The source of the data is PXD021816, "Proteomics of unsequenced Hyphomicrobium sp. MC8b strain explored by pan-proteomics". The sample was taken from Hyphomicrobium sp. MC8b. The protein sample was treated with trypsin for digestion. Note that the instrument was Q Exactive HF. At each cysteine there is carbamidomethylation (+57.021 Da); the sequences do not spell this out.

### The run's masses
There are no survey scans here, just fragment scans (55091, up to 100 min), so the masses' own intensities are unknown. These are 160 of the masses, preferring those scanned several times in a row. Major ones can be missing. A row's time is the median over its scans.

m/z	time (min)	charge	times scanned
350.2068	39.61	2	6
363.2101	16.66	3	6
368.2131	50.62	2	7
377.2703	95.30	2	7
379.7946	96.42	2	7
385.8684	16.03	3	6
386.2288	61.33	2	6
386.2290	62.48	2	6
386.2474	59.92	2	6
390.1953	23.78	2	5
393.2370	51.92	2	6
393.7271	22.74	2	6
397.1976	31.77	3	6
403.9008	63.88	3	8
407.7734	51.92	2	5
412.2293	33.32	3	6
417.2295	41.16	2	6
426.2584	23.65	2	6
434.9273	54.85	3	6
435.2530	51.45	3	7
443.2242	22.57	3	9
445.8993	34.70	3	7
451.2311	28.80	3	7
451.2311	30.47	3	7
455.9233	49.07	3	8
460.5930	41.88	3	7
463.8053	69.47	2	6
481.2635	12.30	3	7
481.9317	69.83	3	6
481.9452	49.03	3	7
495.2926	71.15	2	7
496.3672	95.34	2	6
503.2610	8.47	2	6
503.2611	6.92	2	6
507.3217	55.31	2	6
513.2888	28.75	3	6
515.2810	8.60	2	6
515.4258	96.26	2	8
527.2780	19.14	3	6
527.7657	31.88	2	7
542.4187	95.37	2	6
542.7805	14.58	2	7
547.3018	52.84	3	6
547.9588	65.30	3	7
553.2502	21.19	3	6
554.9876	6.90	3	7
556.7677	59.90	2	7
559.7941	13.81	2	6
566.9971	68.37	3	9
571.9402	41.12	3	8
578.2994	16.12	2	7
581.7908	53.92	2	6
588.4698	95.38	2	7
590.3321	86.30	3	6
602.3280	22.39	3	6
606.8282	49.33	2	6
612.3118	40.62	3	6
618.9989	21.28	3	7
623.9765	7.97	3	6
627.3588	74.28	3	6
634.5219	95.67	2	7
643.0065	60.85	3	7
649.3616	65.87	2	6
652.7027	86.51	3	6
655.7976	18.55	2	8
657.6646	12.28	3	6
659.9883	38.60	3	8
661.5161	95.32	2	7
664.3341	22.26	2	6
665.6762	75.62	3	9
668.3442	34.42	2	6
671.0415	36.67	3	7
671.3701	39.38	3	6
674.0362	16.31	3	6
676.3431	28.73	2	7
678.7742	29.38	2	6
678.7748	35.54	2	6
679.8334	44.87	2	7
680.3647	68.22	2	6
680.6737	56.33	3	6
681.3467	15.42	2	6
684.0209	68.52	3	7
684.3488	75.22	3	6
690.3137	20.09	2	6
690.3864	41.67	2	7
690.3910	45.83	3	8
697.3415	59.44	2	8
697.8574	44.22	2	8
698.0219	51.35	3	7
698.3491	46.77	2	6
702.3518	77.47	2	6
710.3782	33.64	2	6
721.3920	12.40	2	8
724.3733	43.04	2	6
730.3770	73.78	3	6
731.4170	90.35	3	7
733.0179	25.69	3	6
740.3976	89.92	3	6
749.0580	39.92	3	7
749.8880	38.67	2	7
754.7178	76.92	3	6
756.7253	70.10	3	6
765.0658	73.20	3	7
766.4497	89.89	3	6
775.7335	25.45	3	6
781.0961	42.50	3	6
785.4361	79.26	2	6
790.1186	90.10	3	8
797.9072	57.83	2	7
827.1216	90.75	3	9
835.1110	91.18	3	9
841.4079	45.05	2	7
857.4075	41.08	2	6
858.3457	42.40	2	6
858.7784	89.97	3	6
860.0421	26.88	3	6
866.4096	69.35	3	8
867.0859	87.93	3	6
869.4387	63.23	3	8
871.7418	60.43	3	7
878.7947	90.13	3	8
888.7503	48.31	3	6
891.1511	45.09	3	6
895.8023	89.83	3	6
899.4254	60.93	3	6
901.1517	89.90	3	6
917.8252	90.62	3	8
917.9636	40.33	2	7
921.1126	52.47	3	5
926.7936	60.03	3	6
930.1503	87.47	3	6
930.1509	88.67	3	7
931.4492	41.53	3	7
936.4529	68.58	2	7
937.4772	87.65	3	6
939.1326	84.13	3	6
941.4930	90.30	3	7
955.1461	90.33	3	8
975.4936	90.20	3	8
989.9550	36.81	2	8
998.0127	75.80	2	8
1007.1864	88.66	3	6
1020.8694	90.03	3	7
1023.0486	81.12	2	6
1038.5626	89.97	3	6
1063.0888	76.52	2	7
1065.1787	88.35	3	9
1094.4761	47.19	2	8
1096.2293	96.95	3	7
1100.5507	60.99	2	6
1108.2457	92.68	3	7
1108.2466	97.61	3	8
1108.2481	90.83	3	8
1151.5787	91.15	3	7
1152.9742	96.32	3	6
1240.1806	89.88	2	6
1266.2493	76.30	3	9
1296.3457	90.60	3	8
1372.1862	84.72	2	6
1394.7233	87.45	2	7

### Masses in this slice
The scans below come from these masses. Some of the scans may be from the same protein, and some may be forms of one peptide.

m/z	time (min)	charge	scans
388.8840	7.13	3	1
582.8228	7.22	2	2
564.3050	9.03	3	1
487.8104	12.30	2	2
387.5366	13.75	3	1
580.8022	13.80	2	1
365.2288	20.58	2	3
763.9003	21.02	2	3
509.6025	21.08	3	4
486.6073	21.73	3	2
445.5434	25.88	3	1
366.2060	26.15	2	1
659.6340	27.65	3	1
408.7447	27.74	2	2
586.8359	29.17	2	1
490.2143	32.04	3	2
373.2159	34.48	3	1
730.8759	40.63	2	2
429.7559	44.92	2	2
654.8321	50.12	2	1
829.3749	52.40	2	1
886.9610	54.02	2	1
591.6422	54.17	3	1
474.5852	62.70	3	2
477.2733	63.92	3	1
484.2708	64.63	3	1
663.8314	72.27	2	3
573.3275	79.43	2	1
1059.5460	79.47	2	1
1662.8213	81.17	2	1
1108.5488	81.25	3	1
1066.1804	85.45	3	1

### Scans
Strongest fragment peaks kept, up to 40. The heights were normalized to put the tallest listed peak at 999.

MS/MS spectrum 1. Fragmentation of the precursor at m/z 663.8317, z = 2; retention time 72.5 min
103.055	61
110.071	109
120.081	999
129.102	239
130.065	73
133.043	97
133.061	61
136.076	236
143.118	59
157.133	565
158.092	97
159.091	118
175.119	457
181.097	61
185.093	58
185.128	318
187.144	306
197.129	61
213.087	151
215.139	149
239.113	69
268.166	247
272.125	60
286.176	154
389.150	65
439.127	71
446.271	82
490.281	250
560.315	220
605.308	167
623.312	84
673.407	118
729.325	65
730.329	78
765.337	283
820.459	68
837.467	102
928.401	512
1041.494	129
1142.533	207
Candidate: AITLYCDLMAR
Certainty: 0.99
Runners-up: none close
Protein: Small ribosomal subunit protein uS2 (rpsB, N0B5J7, Hyphomicrobium denitrificans)
Annotated peaks:
133.043,C(cam) immonium
136.076,Y immonium
157.133,a2
158.092,y1-NH3
175.119,y1
185.128,b2
187.144,internal IT-CO
197.129,internal IT-H2O
215.139,internal IT
268.166,b3-H2O
286.176,b3
389.150,internal CDL
439.127,internal YCD
490.281,y4
605.308,y5
765.337,y6
928.401,y7
1041.494,y8
1142.533,y9

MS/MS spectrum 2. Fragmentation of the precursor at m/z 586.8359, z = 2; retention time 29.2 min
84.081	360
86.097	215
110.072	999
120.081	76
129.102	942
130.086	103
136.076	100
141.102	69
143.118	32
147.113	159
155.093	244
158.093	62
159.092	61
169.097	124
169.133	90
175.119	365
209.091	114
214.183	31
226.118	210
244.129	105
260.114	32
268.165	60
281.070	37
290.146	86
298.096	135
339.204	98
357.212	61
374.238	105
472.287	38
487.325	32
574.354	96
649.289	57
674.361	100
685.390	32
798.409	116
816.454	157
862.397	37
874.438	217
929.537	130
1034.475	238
Candidate: DKLNQSLGGIK
Certainty: 0.99
Runners-up: none close
Protein: Small ribosomal subunit protein uS2 (rpsB, N0B5J7, Hyphomicrobium denitrificans)
Annotated peaks:
84.081,K-NH3 immonium
86.097,L/I immonium
129.102,y1-H2O
130.086,y1-NH3
147.113,y1
226.118,b2-H2O
244.129,b2
339.204,b3-H2O
357.212,b3
374.238,y4
487.325,y5
574.354,y6
685.390,y7-NH3
816.454,y8
929.537,y9

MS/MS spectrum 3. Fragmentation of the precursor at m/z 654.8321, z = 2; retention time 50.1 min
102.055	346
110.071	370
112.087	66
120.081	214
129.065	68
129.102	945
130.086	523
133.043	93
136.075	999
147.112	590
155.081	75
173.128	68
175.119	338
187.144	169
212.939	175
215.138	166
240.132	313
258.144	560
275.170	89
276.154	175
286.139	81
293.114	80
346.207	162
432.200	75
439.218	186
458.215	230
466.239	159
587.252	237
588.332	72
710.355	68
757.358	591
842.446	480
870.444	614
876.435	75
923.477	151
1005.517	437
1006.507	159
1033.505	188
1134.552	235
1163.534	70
Candidate: RWDEIGLYEK
Certainty: 0.99
Runners-up: none close
Protein: Isoleucine--tRNA ligase (ileS, A0A1I7NLR8, Hyphomicrobium facile)
Annotated peaks:
102.055,E immonium
112.087,R-NH3 immonium
129.102,y1-H2O
130.086,y1-NH3
136.075,Y immonium
147.112,y1
258.144,y2-H2O
276.154,y2
293.114,internal YE
439.218,y3
458.215,b3
587.252,b4
757.358,b6
842.446,a7
870.444,b7
1005.517,a8
1033.505,b8
1134.552,y9-H2O

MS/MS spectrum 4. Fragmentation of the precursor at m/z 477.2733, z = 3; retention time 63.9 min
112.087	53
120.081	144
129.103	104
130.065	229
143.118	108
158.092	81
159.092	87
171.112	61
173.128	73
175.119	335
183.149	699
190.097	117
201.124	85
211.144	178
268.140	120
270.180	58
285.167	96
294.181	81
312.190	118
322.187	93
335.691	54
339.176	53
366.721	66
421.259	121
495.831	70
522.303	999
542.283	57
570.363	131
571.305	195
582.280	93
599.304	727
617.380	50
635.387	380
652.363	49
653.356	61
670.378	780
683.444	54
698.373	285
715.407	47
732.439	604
Candidate: QRAWGVPITVFR
Certainty: 0.99
Runners-up: none close
Protein: Isoleucine--tRNA ligase (ileS, A0A1I7NLR8, Hyphomicrobium facile)
Annotated peaks:
112.087,R-NH3 immonium
120.081,F immonium
158.092,y1-NH3
159.092,W immonium
173.128,internal TV-CO
175.119,y1
183.149,internal PI-CO
201.124,internal TV
211.144,internal PI
268.140,b2-NH3
285.167,b2
294.181,internal PIT-H2O
312.190,internal PIT
322.187,y2
339.176,b3-NH3
366.721,y6^2
421.259,y3
522.303,y4
542.283,b4
571.305,a5
582.280,b5-NH3
599.304,b5
617.380,y5-H2O
635.387,y5
670.378,a6
698.373,b6
715.407,y6-NH3
732.439,y6

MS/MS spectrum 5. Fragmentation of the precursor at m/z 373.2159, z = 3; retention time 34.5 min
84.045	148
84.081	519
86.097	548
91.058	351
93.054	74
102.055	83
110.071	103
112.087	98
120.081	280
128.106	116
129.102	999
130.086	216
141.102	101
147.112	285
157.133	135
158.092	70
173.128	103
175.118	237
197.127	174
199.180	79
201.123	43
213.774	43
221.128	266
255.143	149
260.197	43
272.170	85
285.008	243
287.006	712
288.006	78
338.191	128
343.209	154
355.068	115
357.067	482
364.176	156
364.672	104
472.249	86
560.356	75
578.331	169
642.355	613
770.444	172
Candidate: VTFKGIEAPR
Certainty: 0.99
Runners-up: none close
Protein: Small ribosomal subunit protein uS2 (rpsB, N0B5J7, Hyphomicrobium denitrificans)
Annotated peaks:
84.045,E-H2O immonium
84.081,K-NH3 immonium
86.097,L/I immonium
102.055,E immonium
112.087,R-NH3 immonium
120.081,F immonium
158.092,y1-NH3
173.128,a2
175.118,y1
201.123,b2
255.143,y2-NH3
272.170,y2
343.209,y3
472.249,y4
642.355,y6
770.444,y7

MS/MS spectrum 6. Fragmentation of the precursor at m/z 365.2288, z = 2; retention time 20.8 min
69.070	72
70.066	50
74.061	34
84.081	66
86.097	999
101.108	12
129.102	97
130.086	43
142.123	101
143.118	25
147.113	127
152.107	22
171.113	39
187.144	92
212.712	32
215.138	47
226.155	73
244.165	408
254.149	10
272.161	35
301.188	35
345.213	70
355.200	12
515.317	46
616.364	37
Candidate: ITGITPK
Certainty: 0.99
Runners-up: none close
Protein: Small ribosomal subunit protein uS2 (rpsB, N0B5J7, Hyphomicrobium denitrificans)
Annotated peaks:
70.066,P immonium
74.061,T immonium
84.081,K-NH3 immonium
86.097,L/I immonium
101.108,K immonium
129.102,y1-H2O
130.086,y1-NH3
143.118,internal GI-CO
147.113,y1
171.113,internal GI
187.144,a2
215.138,b2
226.155,y2-H2O
244.165,y2
254.149,b3-H2O
272.161,b3
345.213,y3
515.317,y5
616.364,y6

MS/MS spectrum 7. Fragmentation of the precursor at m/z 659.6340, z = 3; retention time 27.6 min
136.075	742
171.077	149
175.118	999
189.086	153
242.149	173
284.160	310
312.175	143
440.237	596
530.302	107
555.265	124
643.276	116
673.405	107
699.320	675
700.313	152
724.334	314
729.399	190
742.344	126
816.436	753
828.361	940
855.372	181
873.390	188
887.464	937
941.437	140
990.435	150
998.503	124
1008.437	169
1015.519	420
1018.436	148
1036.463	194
Candidate: no confident match

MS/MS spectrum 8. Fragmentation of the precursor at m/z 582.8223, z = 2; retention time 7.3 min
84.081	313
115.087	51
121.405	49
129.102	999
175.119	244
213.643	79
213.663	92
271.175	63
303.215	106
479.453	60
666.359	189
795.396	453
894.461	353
Candidate: AAKVEAYEKR
Certainty: 0.99
Runners-up: none close
Protein: Isoleucine--tRNA ligase (ileS, A0A1I7NLR8, Hyphomicrobium facile)
Annotated peaks:
84.081,K-NH3 immonium
115.087,a2
175.119,y1
271.175,b3
303.215,y2
666.359,y5
795.396,y6
894.461,y7

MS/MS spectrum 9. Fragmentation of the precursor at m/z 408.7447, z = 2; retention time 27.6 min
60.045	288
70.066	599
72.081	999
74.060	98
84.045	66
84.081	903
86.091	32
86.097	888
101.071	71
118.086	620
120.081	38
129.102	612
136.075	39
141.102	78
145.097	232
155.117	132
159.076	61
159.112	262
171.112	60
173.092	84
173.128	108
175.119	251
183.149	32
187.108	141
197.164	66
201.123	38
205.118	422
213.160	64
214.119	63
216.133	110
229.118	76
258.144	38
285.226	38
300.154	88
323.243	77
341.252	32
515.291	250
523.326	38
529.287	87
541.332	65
Candidate: KLVEAASV
Certainty: 0.95
Runners-up: none close
Protein: Small ribosomal subunit protein uS2 (rpsB, N0B5J7, Hyphomicrobium denitrificans)
Annotated peaks:
60.045,S immonium
72.081,V immonium
84.045,E-H2O immonium
84.081,K-NH3 immonium
86.097,L/I immonium
118.086,y1
159.076,internal AS
187.108,y2-H2O
201.123,internal VE-CO
205.118,y2
213.160,internal LV
229.118,internal VE
258.144,y3-H2O
300.154,internal VEA
323.243,b3-H2O
341.252,b3
523.326,b5-H2O
541.332,b5

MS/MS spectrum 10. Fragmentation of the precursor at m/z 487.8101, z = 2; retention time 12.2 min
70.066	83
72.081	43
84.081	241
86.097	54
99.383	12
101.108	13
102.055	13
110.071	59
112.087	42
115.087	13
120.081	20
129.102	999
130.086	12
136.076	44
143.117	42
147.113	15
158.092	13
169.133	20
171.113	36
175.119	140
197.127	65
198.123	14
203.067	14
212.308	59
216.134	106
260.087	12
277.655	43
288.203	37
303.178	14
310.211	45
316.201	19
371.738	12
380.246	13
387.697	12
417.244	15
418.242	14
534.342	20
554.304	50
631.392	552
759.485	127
Candidate: SKKPVIFR
Certainty: 0.95
Runners-up: none close
Protein: Isoleucine--tRNA ligase (ileS, A0A1I7NLR8, Hyphomicrobium facile)
Annotated peaks:
70.066,P immonium
72.081,V immonium
84.081,K-NH3 immonium
86.097,L/I immonium
101.108,K immonium
112.087,R-NH3 immonium
120.081,F immonium
158.092,y1-NH3
175.119,y1
198.123,b2-H2O
216.134,b2
310.211,internal PVI
316.201,y5^2
371.738,y6-NH3^2
380.246,y6^2
418.242,y3-NH3
534.342,y4
631.392,y5
759.485,y6

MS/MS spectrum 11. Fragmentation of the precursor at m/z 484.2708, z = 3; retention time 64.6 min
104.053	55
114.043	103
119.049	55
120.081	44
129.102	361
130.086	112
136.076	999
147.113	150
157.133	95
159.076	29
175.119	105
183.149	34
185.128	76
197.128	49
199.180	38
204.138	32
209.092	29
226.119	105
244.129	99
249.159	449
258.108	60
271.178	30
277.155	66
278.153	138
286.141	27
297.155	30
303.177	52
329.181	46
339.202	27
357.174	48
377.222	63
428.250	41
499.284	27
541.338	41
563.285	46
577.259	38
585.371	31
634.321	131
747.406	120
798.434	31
Candidate: YILADKLAADVMK
Certainty: 0.99
Runners-up: none close
Protein: Isoleucine--tRNA ligase (ileS, A0A1I7NLR8, Hyphomicrobium facile)
Annotated peaks:
104.053,M immonium
129.102,y1-H2O
130.086,y1-NH3
136.076,Y immonium
147.113,y1
157.133,internal LA-CO
185.128,internal LA
244.129,internal DK
249.159,a2
258.108,internal AAD
277.155,b2
278.153,y2
286.141,internal ADV
357.174,internal AADV
377.222,y3
428.250,internal LADK
563.285,y5
634.321,y6
747.406,y7

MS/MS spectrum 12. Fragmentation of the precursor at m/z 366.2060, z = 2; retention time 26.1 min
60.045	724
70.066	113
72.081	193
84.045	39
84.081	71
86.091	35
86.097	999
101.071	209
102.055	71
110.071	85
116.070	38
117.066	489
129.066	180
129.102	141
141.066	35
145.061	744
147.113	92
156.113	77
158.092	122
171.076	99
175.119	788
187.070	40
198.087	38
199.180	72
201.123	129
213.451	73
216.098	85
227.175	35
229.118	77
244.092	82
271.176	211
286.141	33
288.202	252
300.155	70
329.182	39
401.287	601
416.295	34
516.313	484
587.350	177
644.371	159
Candidate: SGADILR
Certainty: 0.99
Runners-up: none close
Protein: Isoleucine--tRNA ligase (ileS, A0A1I7NLR8, Hyphomicrobium facile)
Annotated peaks:
60.045,a1
86.097,L/I immonium
101.071,internal GA-CO
117.066,a2
129.066,internal GA
145.061,b2
158.092,y1-NH3
175.119,y1
187.070,internal AD
198.087,b3-H2O
199.180,internal IL-CO
201.123,internal DI-CO
216.098,b3
227.175,internal IL
229.118,internal DI
244.092,internal GAD
271.176,y2-NH3
288.202,y2
300.155,internal ADI
401.287,y3
516.313,y4
587.350,y5
644.371,y6

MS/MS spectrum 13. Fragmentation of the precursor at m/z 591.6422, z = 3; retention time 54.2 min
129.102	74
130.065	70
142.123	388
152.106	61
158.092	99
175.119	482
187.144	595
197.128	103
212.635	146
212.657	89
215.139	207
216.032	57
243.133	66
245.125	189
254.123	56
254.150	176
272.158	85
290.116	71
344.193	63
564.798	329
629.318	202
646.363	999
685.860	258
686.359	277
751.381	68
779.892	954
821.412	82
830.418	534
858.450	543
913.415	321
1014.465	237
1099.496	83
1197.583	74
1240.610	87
Candidate: ITGMIENRPDWVVSR
Certainty: 0.99
Runners-up: none close
Protein: a variant or close relative of Isoleucine--tRNA ligase (ileS, A0A1I7NLR8, Hyphomicrobium facile)
Annotated peaks:
158.092,y1-NH3
175.119,y1
187.144,a2
197.128,b2-H2O
215.139,b2
243.133,internal IE
245.125,y2-NH3
254.150,b3-H2O
272.158,b3
290.116,internal TGM
344.193,y3-NH3
564.798,y9^2
629.318,y10^2
646.363,y5
685.860,y11^2
686.359,y11^2 13C
751.381,y12^2
779.892,y13^2
821.412,y14-H2O^2
830.418,y14^2
858.450,y7
1240.610,y10-NH3

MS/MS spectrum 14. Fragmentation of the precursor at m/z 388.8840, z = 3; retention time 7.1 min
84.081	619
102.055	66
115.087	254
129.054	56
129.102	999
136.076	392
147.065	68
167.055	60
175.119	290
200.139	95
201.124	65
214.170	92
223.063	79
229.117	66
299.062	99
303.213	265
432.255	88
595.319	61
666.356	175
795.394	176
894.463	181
The same neutral mass as scan 8, in a different charge state and at about the same time. Recurring here: scan 8's y1, y2, y5, y6 and y7.
Candidate: AAKVEAYEKR
Certainty: 0.99
Runners-up: none close
Protein: Isoleucine--tRNA ligase (ileS, A0A1I7NLR8, Hyphomicrobium facile)
Annotated peaks:
84.081,K-NH3 immonium
102.055,E immonium
115.087,a2
136.076,Y immonium
175.119,y1
200.139,internal AK
201.124,internal VE-CO
229.117,internal VE
303.213,y2
432.255,y3
595.319,y4
666.356,y5
795.394,y6
894.463,y7

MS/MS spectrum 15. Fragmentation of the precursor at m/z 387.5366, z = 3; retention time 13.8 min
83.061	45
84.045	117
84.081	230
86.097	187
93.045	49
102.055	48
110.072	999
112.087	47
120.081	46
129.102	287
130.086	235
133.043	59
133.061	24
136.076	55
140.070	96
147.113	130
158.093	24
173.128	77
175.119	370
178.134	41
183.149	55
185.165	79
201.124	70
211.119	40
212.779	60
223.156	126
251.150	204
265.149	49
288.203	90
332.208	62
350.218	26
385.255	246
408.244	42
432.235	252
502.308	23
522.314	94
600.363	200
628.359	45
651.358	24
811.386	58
Candidate: HLVCEHPLR
Certainty: 0.99
Runners-up: none close
Protein: Isoleucine--tRNA ligase (ileS, A0A1I7NLR8, Hyphomicrobium facile)
Annotated peaks:
84.045,E-H2O immonium
86.097,L/I immonium
102.055,E immonium
110.072,H immonium
112.087,R-NH3 immonium
133.043,C(cam) immonium
158.093,y1-NH3
175.119,y1
223.156,a2
251.150,b2
288.203,y2
332.208,b3-H2O
350.218,b3
385.255,y3
522.314,y4
651.358,y5
811.386,y6

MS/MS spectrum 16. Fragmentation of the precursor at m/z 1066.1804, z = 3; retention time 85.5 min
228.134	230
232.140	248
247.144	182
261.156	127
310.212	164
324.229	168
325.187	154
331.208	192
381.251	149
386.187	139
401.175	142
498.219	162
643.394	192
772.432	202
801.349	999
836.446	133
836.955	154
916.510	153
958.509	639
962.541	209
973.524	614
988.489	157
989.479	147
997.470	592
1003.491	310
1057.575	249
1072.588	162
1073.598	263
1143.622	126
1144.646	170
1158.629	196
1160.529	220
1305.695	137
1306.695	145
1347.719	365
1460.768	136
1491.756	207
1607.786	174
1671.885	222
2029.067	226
Candidate: LNIPIVAIVDTNCDPDGIDYPVPGNDDAGR as its M+1 isotope
Certainty: 0.55
Runners-up: LNIPIVAIVDTN[Deamidated]CDPDGIDYPVPGNDDAGR, probability 0.05
Protein: Small ribosomal subunit protein uS2 (rpsB, N0B5J7, Hyphomicrobium denitrificans), if the peptide is right
Annotated peaks, assuming the first:
228.134,b2
232.140,y2
310.212,internal PIV
324.229,internal IPI
325.187,internal NIP
381.251,internal PIVA
401.175,y8^2
498.219,internal PDGID
801.349,y8
997.470,y10
1160.529,y11

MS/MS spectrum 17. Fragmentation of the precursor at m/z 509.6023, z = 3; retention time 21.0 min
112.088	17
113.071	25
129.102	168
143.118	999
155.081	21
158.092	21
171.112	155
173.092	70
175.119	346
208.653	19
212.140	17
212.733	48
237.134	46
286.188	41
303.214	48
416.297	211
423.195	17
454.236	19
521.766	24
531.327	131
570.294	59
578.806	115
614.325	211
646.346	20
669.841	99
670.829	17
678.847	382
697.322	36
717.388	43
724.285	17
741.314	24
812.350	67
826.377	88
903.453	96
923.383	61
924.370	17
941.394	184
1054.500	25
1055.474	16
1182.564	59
Candidate: GIEAPRGEADDLKR
Certainty: 0.99
Runners-up: none close
Protein: Small ribosomal subunit protein uS2 (rpsB, N0B5J7, Hyphomicrobium denitrificans)
Annotated peaks:
112.088,R-NH3 immonium
143.118,a2
158.092,y1-NH3
171.112,b2
175.119,y1
208.653,y3^2
286.188,y2-NH3
303.214,y2
416.297,y3
521.766,y9-NH3^2
531.327,y4
570.294,y10-NH3^2
578.806,y10^2
614.325,y11^2
646.346,y5
669.841,y12-H2O^2
678.847,y12^2
717.388,y6
903.453,y8

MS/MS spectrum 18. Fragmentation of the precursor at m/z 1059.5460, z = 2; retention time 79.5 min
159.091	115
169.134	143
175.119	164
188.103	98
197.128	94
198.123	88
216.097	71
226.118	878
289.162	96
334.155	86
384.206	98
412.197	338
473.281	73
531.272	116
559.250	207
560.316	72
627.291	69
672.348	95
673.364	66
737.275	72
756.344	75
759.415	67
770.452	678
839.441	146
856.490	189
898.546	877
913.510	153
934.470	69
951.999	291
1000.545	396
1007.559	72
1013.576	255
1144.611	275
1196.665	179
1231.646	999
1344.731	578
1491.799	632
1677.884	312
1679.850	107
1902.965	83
Candidate: NTPQWFIAM[Oxidation]DKPLASGGRL
Certainty: 0.99
Runners-up: none close
Protein: Isoleucine--tRNA ligase (ileS, A0A1I7NLR8, Hyphomicrobium facile)
Annotated peaks:
159.091,W immonium
188.103,a2
198.123,internal PQ-CO
216.097,b2
226.118,internal PQ
334.155,internal WF
412.197,internal PQW
560.316,y6
627.291,b5
672.348,internal PQWFI
756.344,b6-H2O
770.452,y8
839.441,y15^2
898.546,y9
951.999,y17^2
1013.576,y10
1231.646,y12
1344.731,y13
1491.799,y14
1677.884,y15

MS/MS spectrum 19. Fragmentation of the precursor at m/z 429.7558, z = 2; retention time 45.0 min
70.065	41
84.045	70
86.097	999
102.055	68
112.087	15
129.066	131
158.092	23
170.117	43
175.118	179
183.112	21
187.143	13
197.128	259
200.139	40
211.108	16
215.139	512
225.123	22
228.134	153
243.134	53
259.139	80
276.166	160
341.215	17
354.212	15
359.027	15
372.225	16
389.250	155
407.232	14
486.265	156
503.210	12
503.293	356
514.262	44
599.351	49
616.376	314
Candidate: EILNLTR
Certainty: 0.99
Runners-up: none close
Protein: Small ribosomal subunit protein uS2 (rpsB, N0B5J7, Hyphomicrobium denitrificans)
Annotated peaks:
84.045,E-H2O immonium
86.097,L/I immonium
102.055,a1
112.087,R-NH3 immonium
158.092,y1-NH3
175.118,y1
200.139,internal LN-CO
215.139,a2
225.123,b2-H2O
228.134,internal LN
243.134,b2
259.139,y2-NH3
276.166,y2
341.215,internal ILN
372.225,y3-NH3
389.250,y3
486.265,y4-NH3
503.293,y4
599.351,y5-NH3
616.376,y5

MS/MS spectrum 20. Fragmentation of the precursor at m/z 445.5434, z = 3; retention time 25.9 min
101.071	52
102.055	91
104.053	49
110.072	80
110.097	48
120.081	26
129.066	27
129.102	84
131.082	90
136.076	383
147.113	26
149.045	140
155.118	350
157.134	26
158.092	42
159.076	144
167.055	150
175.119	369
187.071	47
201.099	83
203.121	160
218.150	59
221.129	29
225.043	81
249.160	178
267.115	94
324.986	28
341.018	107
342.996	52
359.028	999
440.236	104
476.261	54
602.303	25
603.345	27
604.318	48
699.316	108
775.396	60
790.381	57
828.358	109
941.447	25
Candidate: VMYLEGSDQHR
Certainty: 0.99
Runners-up: none close
Protein: Isoleucine--tRNA ligase (ileS, A0A1I7NLR8, Hyphomicrobium facile)
Annotated peaks:
101.071,Q immonium
102.055,E immonium
104.053,M immonium
110.072,H immonium
136.076,Y immonium
158.092,y1-NH3
175.119,y1
203.121,a2
440.236,y3
699.316,y6
828.358,y7
941.447,y8

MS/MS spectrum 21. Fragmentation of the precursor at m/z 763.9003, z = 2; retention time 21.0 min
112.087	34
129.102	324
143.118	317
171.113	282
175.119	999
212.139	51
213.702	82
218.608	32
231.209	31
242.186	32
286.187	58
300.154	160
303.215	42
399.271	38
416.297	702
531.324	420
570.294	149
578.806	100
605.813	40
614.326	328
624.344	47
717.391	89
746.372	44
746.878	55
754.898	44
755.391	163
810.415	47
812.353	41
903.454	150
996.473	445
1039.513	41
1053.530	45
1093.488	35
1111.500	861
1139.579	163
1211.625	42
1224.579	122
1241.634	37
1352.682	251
The same neutral mass as scan 17, at another charge and at about the same time. Recurring here: that scan's y1, y2, y3, y4, y6, y8, y10^2 and y11^2.
Candidate: GIEAPRGEADDLKR
Certainty: 0.99
Runners-up: none close
Protein: Small ribosomal subunit protein uS2 (rpsB, N0B5J7, Hyphomicrobium denitrificans)
Annotated peaks:
112.087,R-NH3 immonium
143.118,a2
171.113,b2
175.119,y1
242.186,internal LK
286.187,y2-NH3
300.154,b3
303.215,y2
399.271,y3-NH3
416.297,y3
531.324,y4
570.294,y10-NH3^2
578.806,y10^2
605.813,y11-NH3^2
614.326,y11^2
624.344,b6
717.391,y6
754.898,parent-H2O^2
755.391,parent-NH3^2
810.415,b8
903.454,y8
996.473,b10
1093.488,b11-H2O
1111.500,b11
1139.579,y10-NH3
1224.579,b12
1352.682,b13

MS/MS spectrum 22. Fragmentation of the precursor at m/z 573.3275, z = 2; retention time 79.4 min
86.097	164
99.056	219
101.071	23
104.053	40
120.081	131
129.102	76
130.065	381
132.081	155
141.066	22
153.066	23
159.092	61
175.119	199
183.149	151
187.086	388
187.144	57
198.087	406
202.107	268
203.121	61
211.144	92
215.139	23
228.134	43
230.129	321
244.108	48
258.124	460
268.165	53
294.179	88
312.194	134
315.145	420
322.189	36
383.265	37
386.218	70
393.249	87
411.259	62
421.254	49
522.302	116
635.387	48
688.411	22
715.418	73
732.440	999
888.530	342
Compared with scan 4, the neutral mass is about 284.16 Da lighter. The peaks in common include that scan's y1, y2, y3, y4, y5 and y6. Shifted by that mass: that scan's b4 to 258.124 (b2 here), b5 to 315.145 (b3 here).
Candidate: AWGVPITVFR
Certainty: 0.99
Runners-up: none close
Protein: Isoleucine--tRNA ligase (ileS, A0A1I7NLR8, Hyphomicrobium facile)
Annotated peaks:
86.097,L/I immonium
120.081,F immonium
159.092,W immonium
175.119,y1
183.149,internal PI-CO
187.144,internal IT-CO
211.144,internal PI
215.139,internal IT
230.129,a2
244.108,internal WG
258.124,b2
294.179,internal PIT-H2O
312.194,internal PIT
315.145,b3
322.189,y2
411.259,internal VPIT
421.254,y3
522.302,y4
635.387,y5
715.418,y6-NH3
732.440,y6
888.530,y8

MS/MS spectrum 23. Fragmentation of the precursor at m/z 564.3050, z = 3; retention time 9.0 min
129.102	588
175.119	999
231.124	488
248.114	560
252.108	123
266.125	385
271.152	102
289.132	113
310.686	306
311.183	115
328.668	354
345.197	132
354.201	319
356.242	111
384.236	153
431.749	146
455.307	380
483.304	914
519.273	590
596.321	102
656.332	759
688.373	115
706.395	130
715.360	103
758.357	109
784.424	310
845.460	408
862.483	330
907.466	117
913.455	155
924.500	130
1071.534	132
Candidate: RNLVHSAEKHNVMR
Certainty: 0.99
Runners-up: none close
Annotated peaks:
175.119,y1
252.108,internal HN
271.152,b2
289.132,y2-NH3
310.686,b5^2
328.668,y5^2
345.197,b6-H2O^2
354.201,b6^2
356.242,a3
384.236,b3
455.307,a4
483.304,b4
519.273,y4
656.332,y5
784.424,y6
907.466,b8
1071.534,y9

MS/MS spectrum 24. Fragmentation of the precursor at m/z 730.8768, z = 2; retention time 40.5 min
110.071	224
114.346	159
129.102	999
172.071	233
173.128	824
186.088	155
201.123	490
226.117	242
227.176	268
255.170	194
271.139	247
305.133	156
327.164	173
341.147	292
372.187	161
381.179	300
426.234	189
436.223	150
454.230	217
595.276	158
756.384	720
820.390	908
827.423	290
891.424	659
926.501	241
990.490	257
Candidate: SLGNVVAPQDVM[Dioxidation]AK
Certainty: 0.85
Runners-up: none close
Protein: Isoleucine--tRNA ligase (ileS, A0A1I7NLR8, Hyphomicrobium facile)
Annotated peaks:
129.102,y1-H2O
172.071,internal GN
173.128,a2
201.123,b2
226.117,internal PQ
271.139,internal GNV
341.147,internal PQD
372.187,b4
381.179,y3
454.230,b5-NH3
595.276,y5
820.390,y7
891.424,y8
990.490,y9

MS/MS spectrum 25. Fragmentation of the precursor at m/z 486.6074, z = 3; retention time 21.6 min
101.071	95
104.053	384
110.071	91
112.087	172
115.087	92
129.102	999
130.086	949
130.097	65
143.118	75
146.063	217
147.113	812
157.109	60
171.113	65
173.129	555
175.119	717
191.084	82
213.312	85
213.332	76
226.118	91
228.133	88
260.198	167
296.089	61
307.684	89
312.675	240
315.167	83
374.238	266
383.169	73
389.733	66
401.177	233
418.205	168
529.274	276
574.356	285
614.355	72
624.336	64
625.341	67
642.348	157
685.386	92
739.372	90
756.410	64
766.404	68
Against scan 2, the neutral mass is about 285.14 Da heavier. Shared peaks include scan 2's y1, y4 and y6. Shifted by that mass: scan 2's b2 to 529.274 (b4 here), b3 to 642.348 (b5 here).
Candidate: ERDKLNQSLGGIK
Certainty: 0.99
Runners-up: none close
Protein: Small ribosomal subunit protein uS2 (rpsB, N0B5J7, Hyphomicrobium denitrificans)
Annotated peaks:
101.071,Q immonium
112.087,R-NH3 immonium
129.102,y1-H2O
130.086,y1-NH3
143.118,internal LG-CO
147.113,y1
171.113,internal LG
228.133,internal LN
260.198,y2
312.675,b5-H2O^2
315.167,internal SLGG
374.238,y4
383.169,b3-H2O
401.177,b3
529.274,b4
574.356,y6
624.336,b5-H2O
642.348,b5
685.386,y7-NH3
739.372,b6-NH3
756.410,b6

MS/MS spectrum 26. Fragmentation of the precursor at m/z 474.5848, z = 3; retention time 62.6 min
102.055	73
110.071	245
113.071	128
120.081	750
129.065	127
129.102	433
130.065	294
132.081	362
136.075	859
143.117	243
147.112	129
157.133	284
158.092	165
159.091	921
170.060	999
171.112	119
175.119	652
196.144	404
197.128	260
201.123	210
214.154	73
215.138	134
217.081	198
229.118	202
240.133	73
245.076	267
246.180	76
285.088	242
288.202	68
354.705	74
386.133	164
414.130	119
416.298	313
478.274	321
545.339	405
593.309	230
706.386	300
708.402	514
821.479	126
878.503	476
Candidate: WDEIGLYEKLR
Certainty: 0.99
Runners-up: none close
Protein: Isoleucine--tRNA ligase (ileS, A0A1I7NLR8, Hyphomicrobium facile)
Annotated peaks:
102.055,E immonium
136.075,Y immonium
158.092,y1-NH3
159.091,W immonium
175.119,y1
288.202,y2
354.705,y5^2
416.298,y3
545.339,y4
708.402,y5
821.479,y6
878.503,y7

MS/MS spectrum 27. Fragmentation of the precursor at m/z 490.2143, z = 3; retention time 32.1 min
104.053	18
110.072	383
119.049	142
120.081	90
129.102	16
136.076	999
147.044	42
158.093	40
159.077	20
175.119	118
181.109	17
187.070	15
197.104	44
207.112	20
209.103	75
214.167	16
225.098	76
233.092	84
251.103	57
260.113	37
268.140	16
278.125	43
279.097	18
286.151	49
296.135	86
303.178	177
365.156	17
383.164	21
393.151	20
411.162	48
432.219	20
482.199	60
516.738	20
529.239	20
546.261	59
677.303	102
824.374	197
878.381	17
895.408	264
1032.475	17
Candidate: YDASHAFMNEQR
Certainty: 0.99
Runners-up: none close
Protein: Carboxymethylenebutenolidase (SAMN04488557_0411, A0A1I7MV61, Hyphomicrobium facile)
Annotated peaks:
104.053,M immonium
110.072,H immonium
120.081,F immonium
136.076,Y immonium
158.093,y1-NH3
159.077,internal AS
175.119,y1
181.109,internal HA-CO
187.070,internal DA
197.104,internal SH-CO
209.103,internal HA
225.098,internal SH
251.103,a2
278.125,internal ASH-H2O
279.097,b2
286.151,y2-NH3
296.135,internal ASH
303.178,y2
411.162,internal DASH
432.219,y3
516.738,y8^2
529.239,y4-NH3
546.261,y4
677.303,y5
824.374,y6
878.381,y7-NH3
895.408,y7
1032.475,y8

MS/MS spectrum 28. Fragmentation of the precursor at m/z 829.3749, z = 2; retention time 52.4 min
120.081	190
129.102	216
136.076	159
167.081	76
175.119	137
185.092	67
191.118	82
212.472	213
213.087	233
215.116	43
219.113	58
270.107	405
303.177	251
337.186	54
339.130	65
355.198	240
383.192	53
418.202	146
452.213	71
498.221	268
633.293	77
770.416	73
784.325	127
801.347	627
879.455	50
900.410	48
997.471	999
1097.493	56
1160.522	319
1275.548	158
Candidate: PDGIDYPVPGNDDAGR
Certainty: 0.99
Runners-up: none close
Protein: Small ribosomal subunit protein uS2 (rpsB, N0B5J7, Hyphomicrobium denitrificans)
Annotated peaks:
136.076,Y immonium
175.119,y1
185.092,a2
213.087,b2
215.116,y2-NH3
270.107,b3
303.177,y3
355.198,a4
383.192,b4
418.202,y4
498.221,b5
784.325,y8-NH3
801.347,y8
900.410,y9
997.471,y10
1160.522,y11
1275.548,y12

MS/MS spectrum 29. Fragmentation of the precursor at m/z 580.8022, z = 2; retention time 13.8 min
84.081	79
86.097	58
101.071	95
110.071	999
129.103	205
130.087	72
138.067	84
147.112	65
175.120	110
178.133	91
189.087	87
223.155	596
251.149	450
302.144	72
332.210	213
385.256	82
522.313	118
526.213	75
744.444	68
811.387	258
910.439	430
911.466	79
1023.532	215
Same neutral mass as scan 15, in a different charge state and at about the same time. Recurring here: scan 15's b2, y1, y3, y4 and y6.
Candidate: HLVCEHPLR
Certainty: 0.99
Runners-up: none close
Protein: Isoleucine--tRNA ligase (ileS, A0A1I7NLR8, Hyphomicrobium facile)
Annotated peaks:
86.097,L/I immonium
110.071,H immonium
175.120,y1
223.155,a2
251.149,b2
332.210,b3-H2O
385.256,y3
522.313,y4
811.387,y6
910.439,y7
1023.532,y8

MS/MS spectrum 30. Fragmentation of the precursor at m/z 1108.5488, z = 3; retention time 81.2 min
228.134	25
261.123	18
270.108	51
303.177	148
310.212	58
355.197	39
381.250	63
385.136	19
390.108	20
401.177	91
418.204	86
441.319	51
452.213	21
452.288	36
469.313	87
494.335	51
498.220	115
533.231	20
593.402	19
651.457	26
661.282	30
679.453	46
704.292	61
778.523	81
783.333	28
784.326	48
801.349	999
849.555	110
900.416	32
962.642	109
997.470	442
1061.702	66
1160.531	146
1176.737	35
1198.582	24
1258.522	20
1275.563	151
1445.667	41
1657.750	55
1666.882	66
Relative to scan 28, this peptide measures about 1665.89 Da heavier. Recurring here: scan 28's y3, y4, y8, y9, y10, y11 and y12.
Candidate: KLNIPIVAIVDTNCDPDGIDYPVPGNDDAGR
Certainty: 0.99
Runners-up: none close
Protein: Small ribosomal subunit protein uS2 (rpsB, N0B5J7, Hyphomicrobium denitrificans)
Annotated peaks:
228.134,internal LN
261.123,internal YP
270.108,internal PDG
303.177,y3
310.212,internal PIV
381.250,b7-NH3^2
385.136,internal DPDG
390.108,internal NCD
401.177,y8^2
418.204,y4
441.319,a4
452.288,b4-NH3
469.313,b4
494.335,internal PIVAI
498.220,internal PDGID
533.231,y5
593.402,internal PIVAIV
651.457,a6
661.282,internal PDGIDY
679.453,b6
704.292,y7
778.523,b7
783.333,y8-H2O
784.326,y8-NH3
801.349,y8
849.555,b8
900.416,y9
962.642,b9
997.470,y10
1061.702,b10
1160.531,y11
1176.737,b11
1258.522,y12-NH3
1275.563,y12
1445.667,y14
1657.750,y16
1666.882,b15

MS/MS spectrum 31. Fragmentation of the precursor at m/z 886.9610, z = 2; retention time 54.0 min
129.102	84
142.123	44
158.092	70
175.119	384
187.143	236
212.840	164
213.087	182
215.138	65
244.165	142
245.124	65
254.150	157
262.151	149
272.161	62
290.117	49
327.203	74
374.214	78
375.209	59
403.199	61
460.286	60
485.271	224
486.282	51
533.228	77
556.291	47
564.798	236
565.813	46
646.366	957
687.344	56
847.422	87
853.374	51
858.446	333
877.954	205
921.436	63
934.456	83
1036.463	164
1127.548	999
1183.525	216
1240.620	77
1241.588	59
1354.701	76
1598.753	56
Same neutral mass as scan 13, at another charge and at about the same time. The peaks in common include scan 13's b2, b3, y1, y5, y7 and y9^2.
Candidate: ITGMIENRPDWVVSR
Certainty: 0.99
Runners-up: none close
Protein: a variant or close relative of Isoleucine--tRNA ligase (ileS, A0A1I7NLR8, Hyphomicrobium facile)
Annotated peaks:
158.092,y1-NH3
175.119,y1
187.143,a2
213.087,internal PD
215.138,b2
244.165,a3
245.124,y2-NH3
254.150,b3-H2O
262.151,y2
272.161,b3
290.117,internal TGM
403.199,b4
460.286,y4
556.291,y9-NH3^2
564.798,y9^2
646.366,y5
858.446,y7
877.954,parent-H2O^2
1127.548,b10

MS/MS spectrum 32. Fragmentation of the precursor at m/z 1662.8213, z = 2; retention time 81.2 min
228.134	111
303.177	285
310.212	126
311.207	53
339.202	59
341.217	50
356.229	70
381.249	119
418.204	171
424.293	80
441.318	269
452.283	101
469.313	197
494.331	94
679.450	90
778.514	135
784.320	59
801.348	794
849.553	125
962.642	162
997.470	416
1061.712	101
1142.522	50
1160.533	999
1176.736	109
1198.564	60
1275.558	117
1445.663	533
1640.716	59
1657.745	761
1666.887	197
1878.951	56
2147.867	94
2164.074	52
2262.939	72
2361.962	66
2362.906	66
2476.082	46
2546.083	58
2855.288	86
Candidate: KLNIPIVAIVDTNCDPDGIDYPVPGNDDAGR as its M+1 isotope
Certainty: 0.99
Runners-up: none close
Protein: Small ribosomal subunit protein uS2 (rpsB, N0B5J7, Hyphomicrobium denitrificans)
Annotated peaks:
228.134,internal LN
303.177,y3
310.212,internal PIV
339.202,b3-NH3
341.217,internal LNI
356.229,b3
381.249,internal PIVA
418.204,y4
441.318,a4
452.283,b4-NH3
469.313,b4
494.331,internal PIVAI
679.450,b6
778.514,b7
784.320,y8-NH3
801.348,y8
849.553,b8
962.642,b9
997.470,y10
1061.712,b10
1142.522,y11-H2O
1160.533,y11
1176.736,b11
1275.558,y12
1445.663,y14
1640.716,y16-NH3
1657.745,y16
1666.887,b15
1878.951,b17
2147.867,y20
2164.074,b20
2262.939,y21
2361.962,y22
2546.083,y24
2855.288,y27

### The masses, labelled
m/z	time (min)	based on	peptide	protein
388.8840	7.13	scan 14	AAKVEAYEKR	ileS
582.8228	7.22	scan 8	AAKVEAYEKR	ileS
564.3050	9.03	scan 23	RNLVHSAEKHNVMR	-
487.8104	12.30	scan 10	SKKPVIFR	ileS
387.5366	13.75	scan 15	HLVCEHPLR	ileS
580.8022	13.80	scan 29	HLVCEHPLR	ileS
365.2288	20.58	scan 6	ITGITPK	rpsB
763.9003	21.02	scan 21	GIEAPRGEADDLKR	rpsB
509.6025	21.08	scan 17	GIEAPRGEADDLKR	rpsB
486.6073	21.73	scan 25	ERDKLNQSLGGIK	rpsB
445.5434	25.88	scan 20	VMYLEGSDQHR	ileS
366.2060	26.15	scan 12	SGADILR	ileS
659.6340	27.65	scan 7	not assigned	-
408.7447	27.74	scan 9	KLVEAASV	rpsB
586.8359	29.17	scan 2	DKLNQSLGGIK	rpsB
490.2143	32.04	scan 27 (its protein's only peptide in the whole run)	YDASHAFMNEQR	Carboxymethylenebutenolidase (A0A1I7MV61) (rests on one peptide)
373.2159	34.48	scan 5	VTFKGIEAPR	rpsB
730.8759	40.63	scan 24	SLGNVVAPQDVM[Dioxidation]AK	ileS
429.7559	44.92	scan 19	EILNLTR	rpsB
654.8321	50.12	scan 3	RWDEIGLYEK	ileS
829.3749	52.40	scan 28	PDGIDYPVPGNDDAGR	rpsB
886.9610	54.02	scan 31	ITGMIENRPDWVVSR	a variant or close relative of ileS
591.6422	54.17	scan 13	ITGMIENRPDWVVSR	a variant or close relative of ileS
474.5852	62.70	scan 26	WDEIGLYEKLR	ileS
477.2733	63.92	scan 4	QRAWGVPITVFR	ileS
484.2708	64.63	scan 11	YILADKLAADVMK	ileS
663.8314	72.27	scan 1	AITLYCDLMAR	rpsB
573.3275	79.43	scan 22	AWGVPITVFR	ileS
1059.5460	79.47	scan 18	NTPQWFIAM[Oxidation]DKPLASGGRL	ileS
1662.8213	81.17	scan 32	KLNIPIVAIVDTNCDPDGIDYPVPGNDDAGR as its M+1 isotope	rpsB
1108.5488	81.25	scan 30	KLNIPIVAIVDTNCDPDGIDYPVPGNDDAGR	rpsB
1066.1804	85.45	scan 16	LNIPIVAIVDTNCDPDGIDYPVPGNDDAGR as its M+1 isotope (uncertain)	rpsB, if the peptide is right

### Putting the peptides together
- Scans 1, 2, 5, 6, 9, 17, 19, 21, 25, 28, 30 and 32: 10 peptides of Small ribosomal subunit protein uS2 (rpsB, N0B5J7, Hyphomicrobium denitrificans). These scans cover residues 133-152, 178-219, 250-274 and 322-329 of its 329 residues. Scan 16 may belong here too.
- Scans 3, 4, 8, 10, 11, 12, 13, 14, 15, 18, 20, 22, 24, 26, 29 and 31: 13 peptides of Isoleucine--tRNA ligase (ileS, A0A1I7NLR8, Hyphomicrobium facile) or of its close relatives.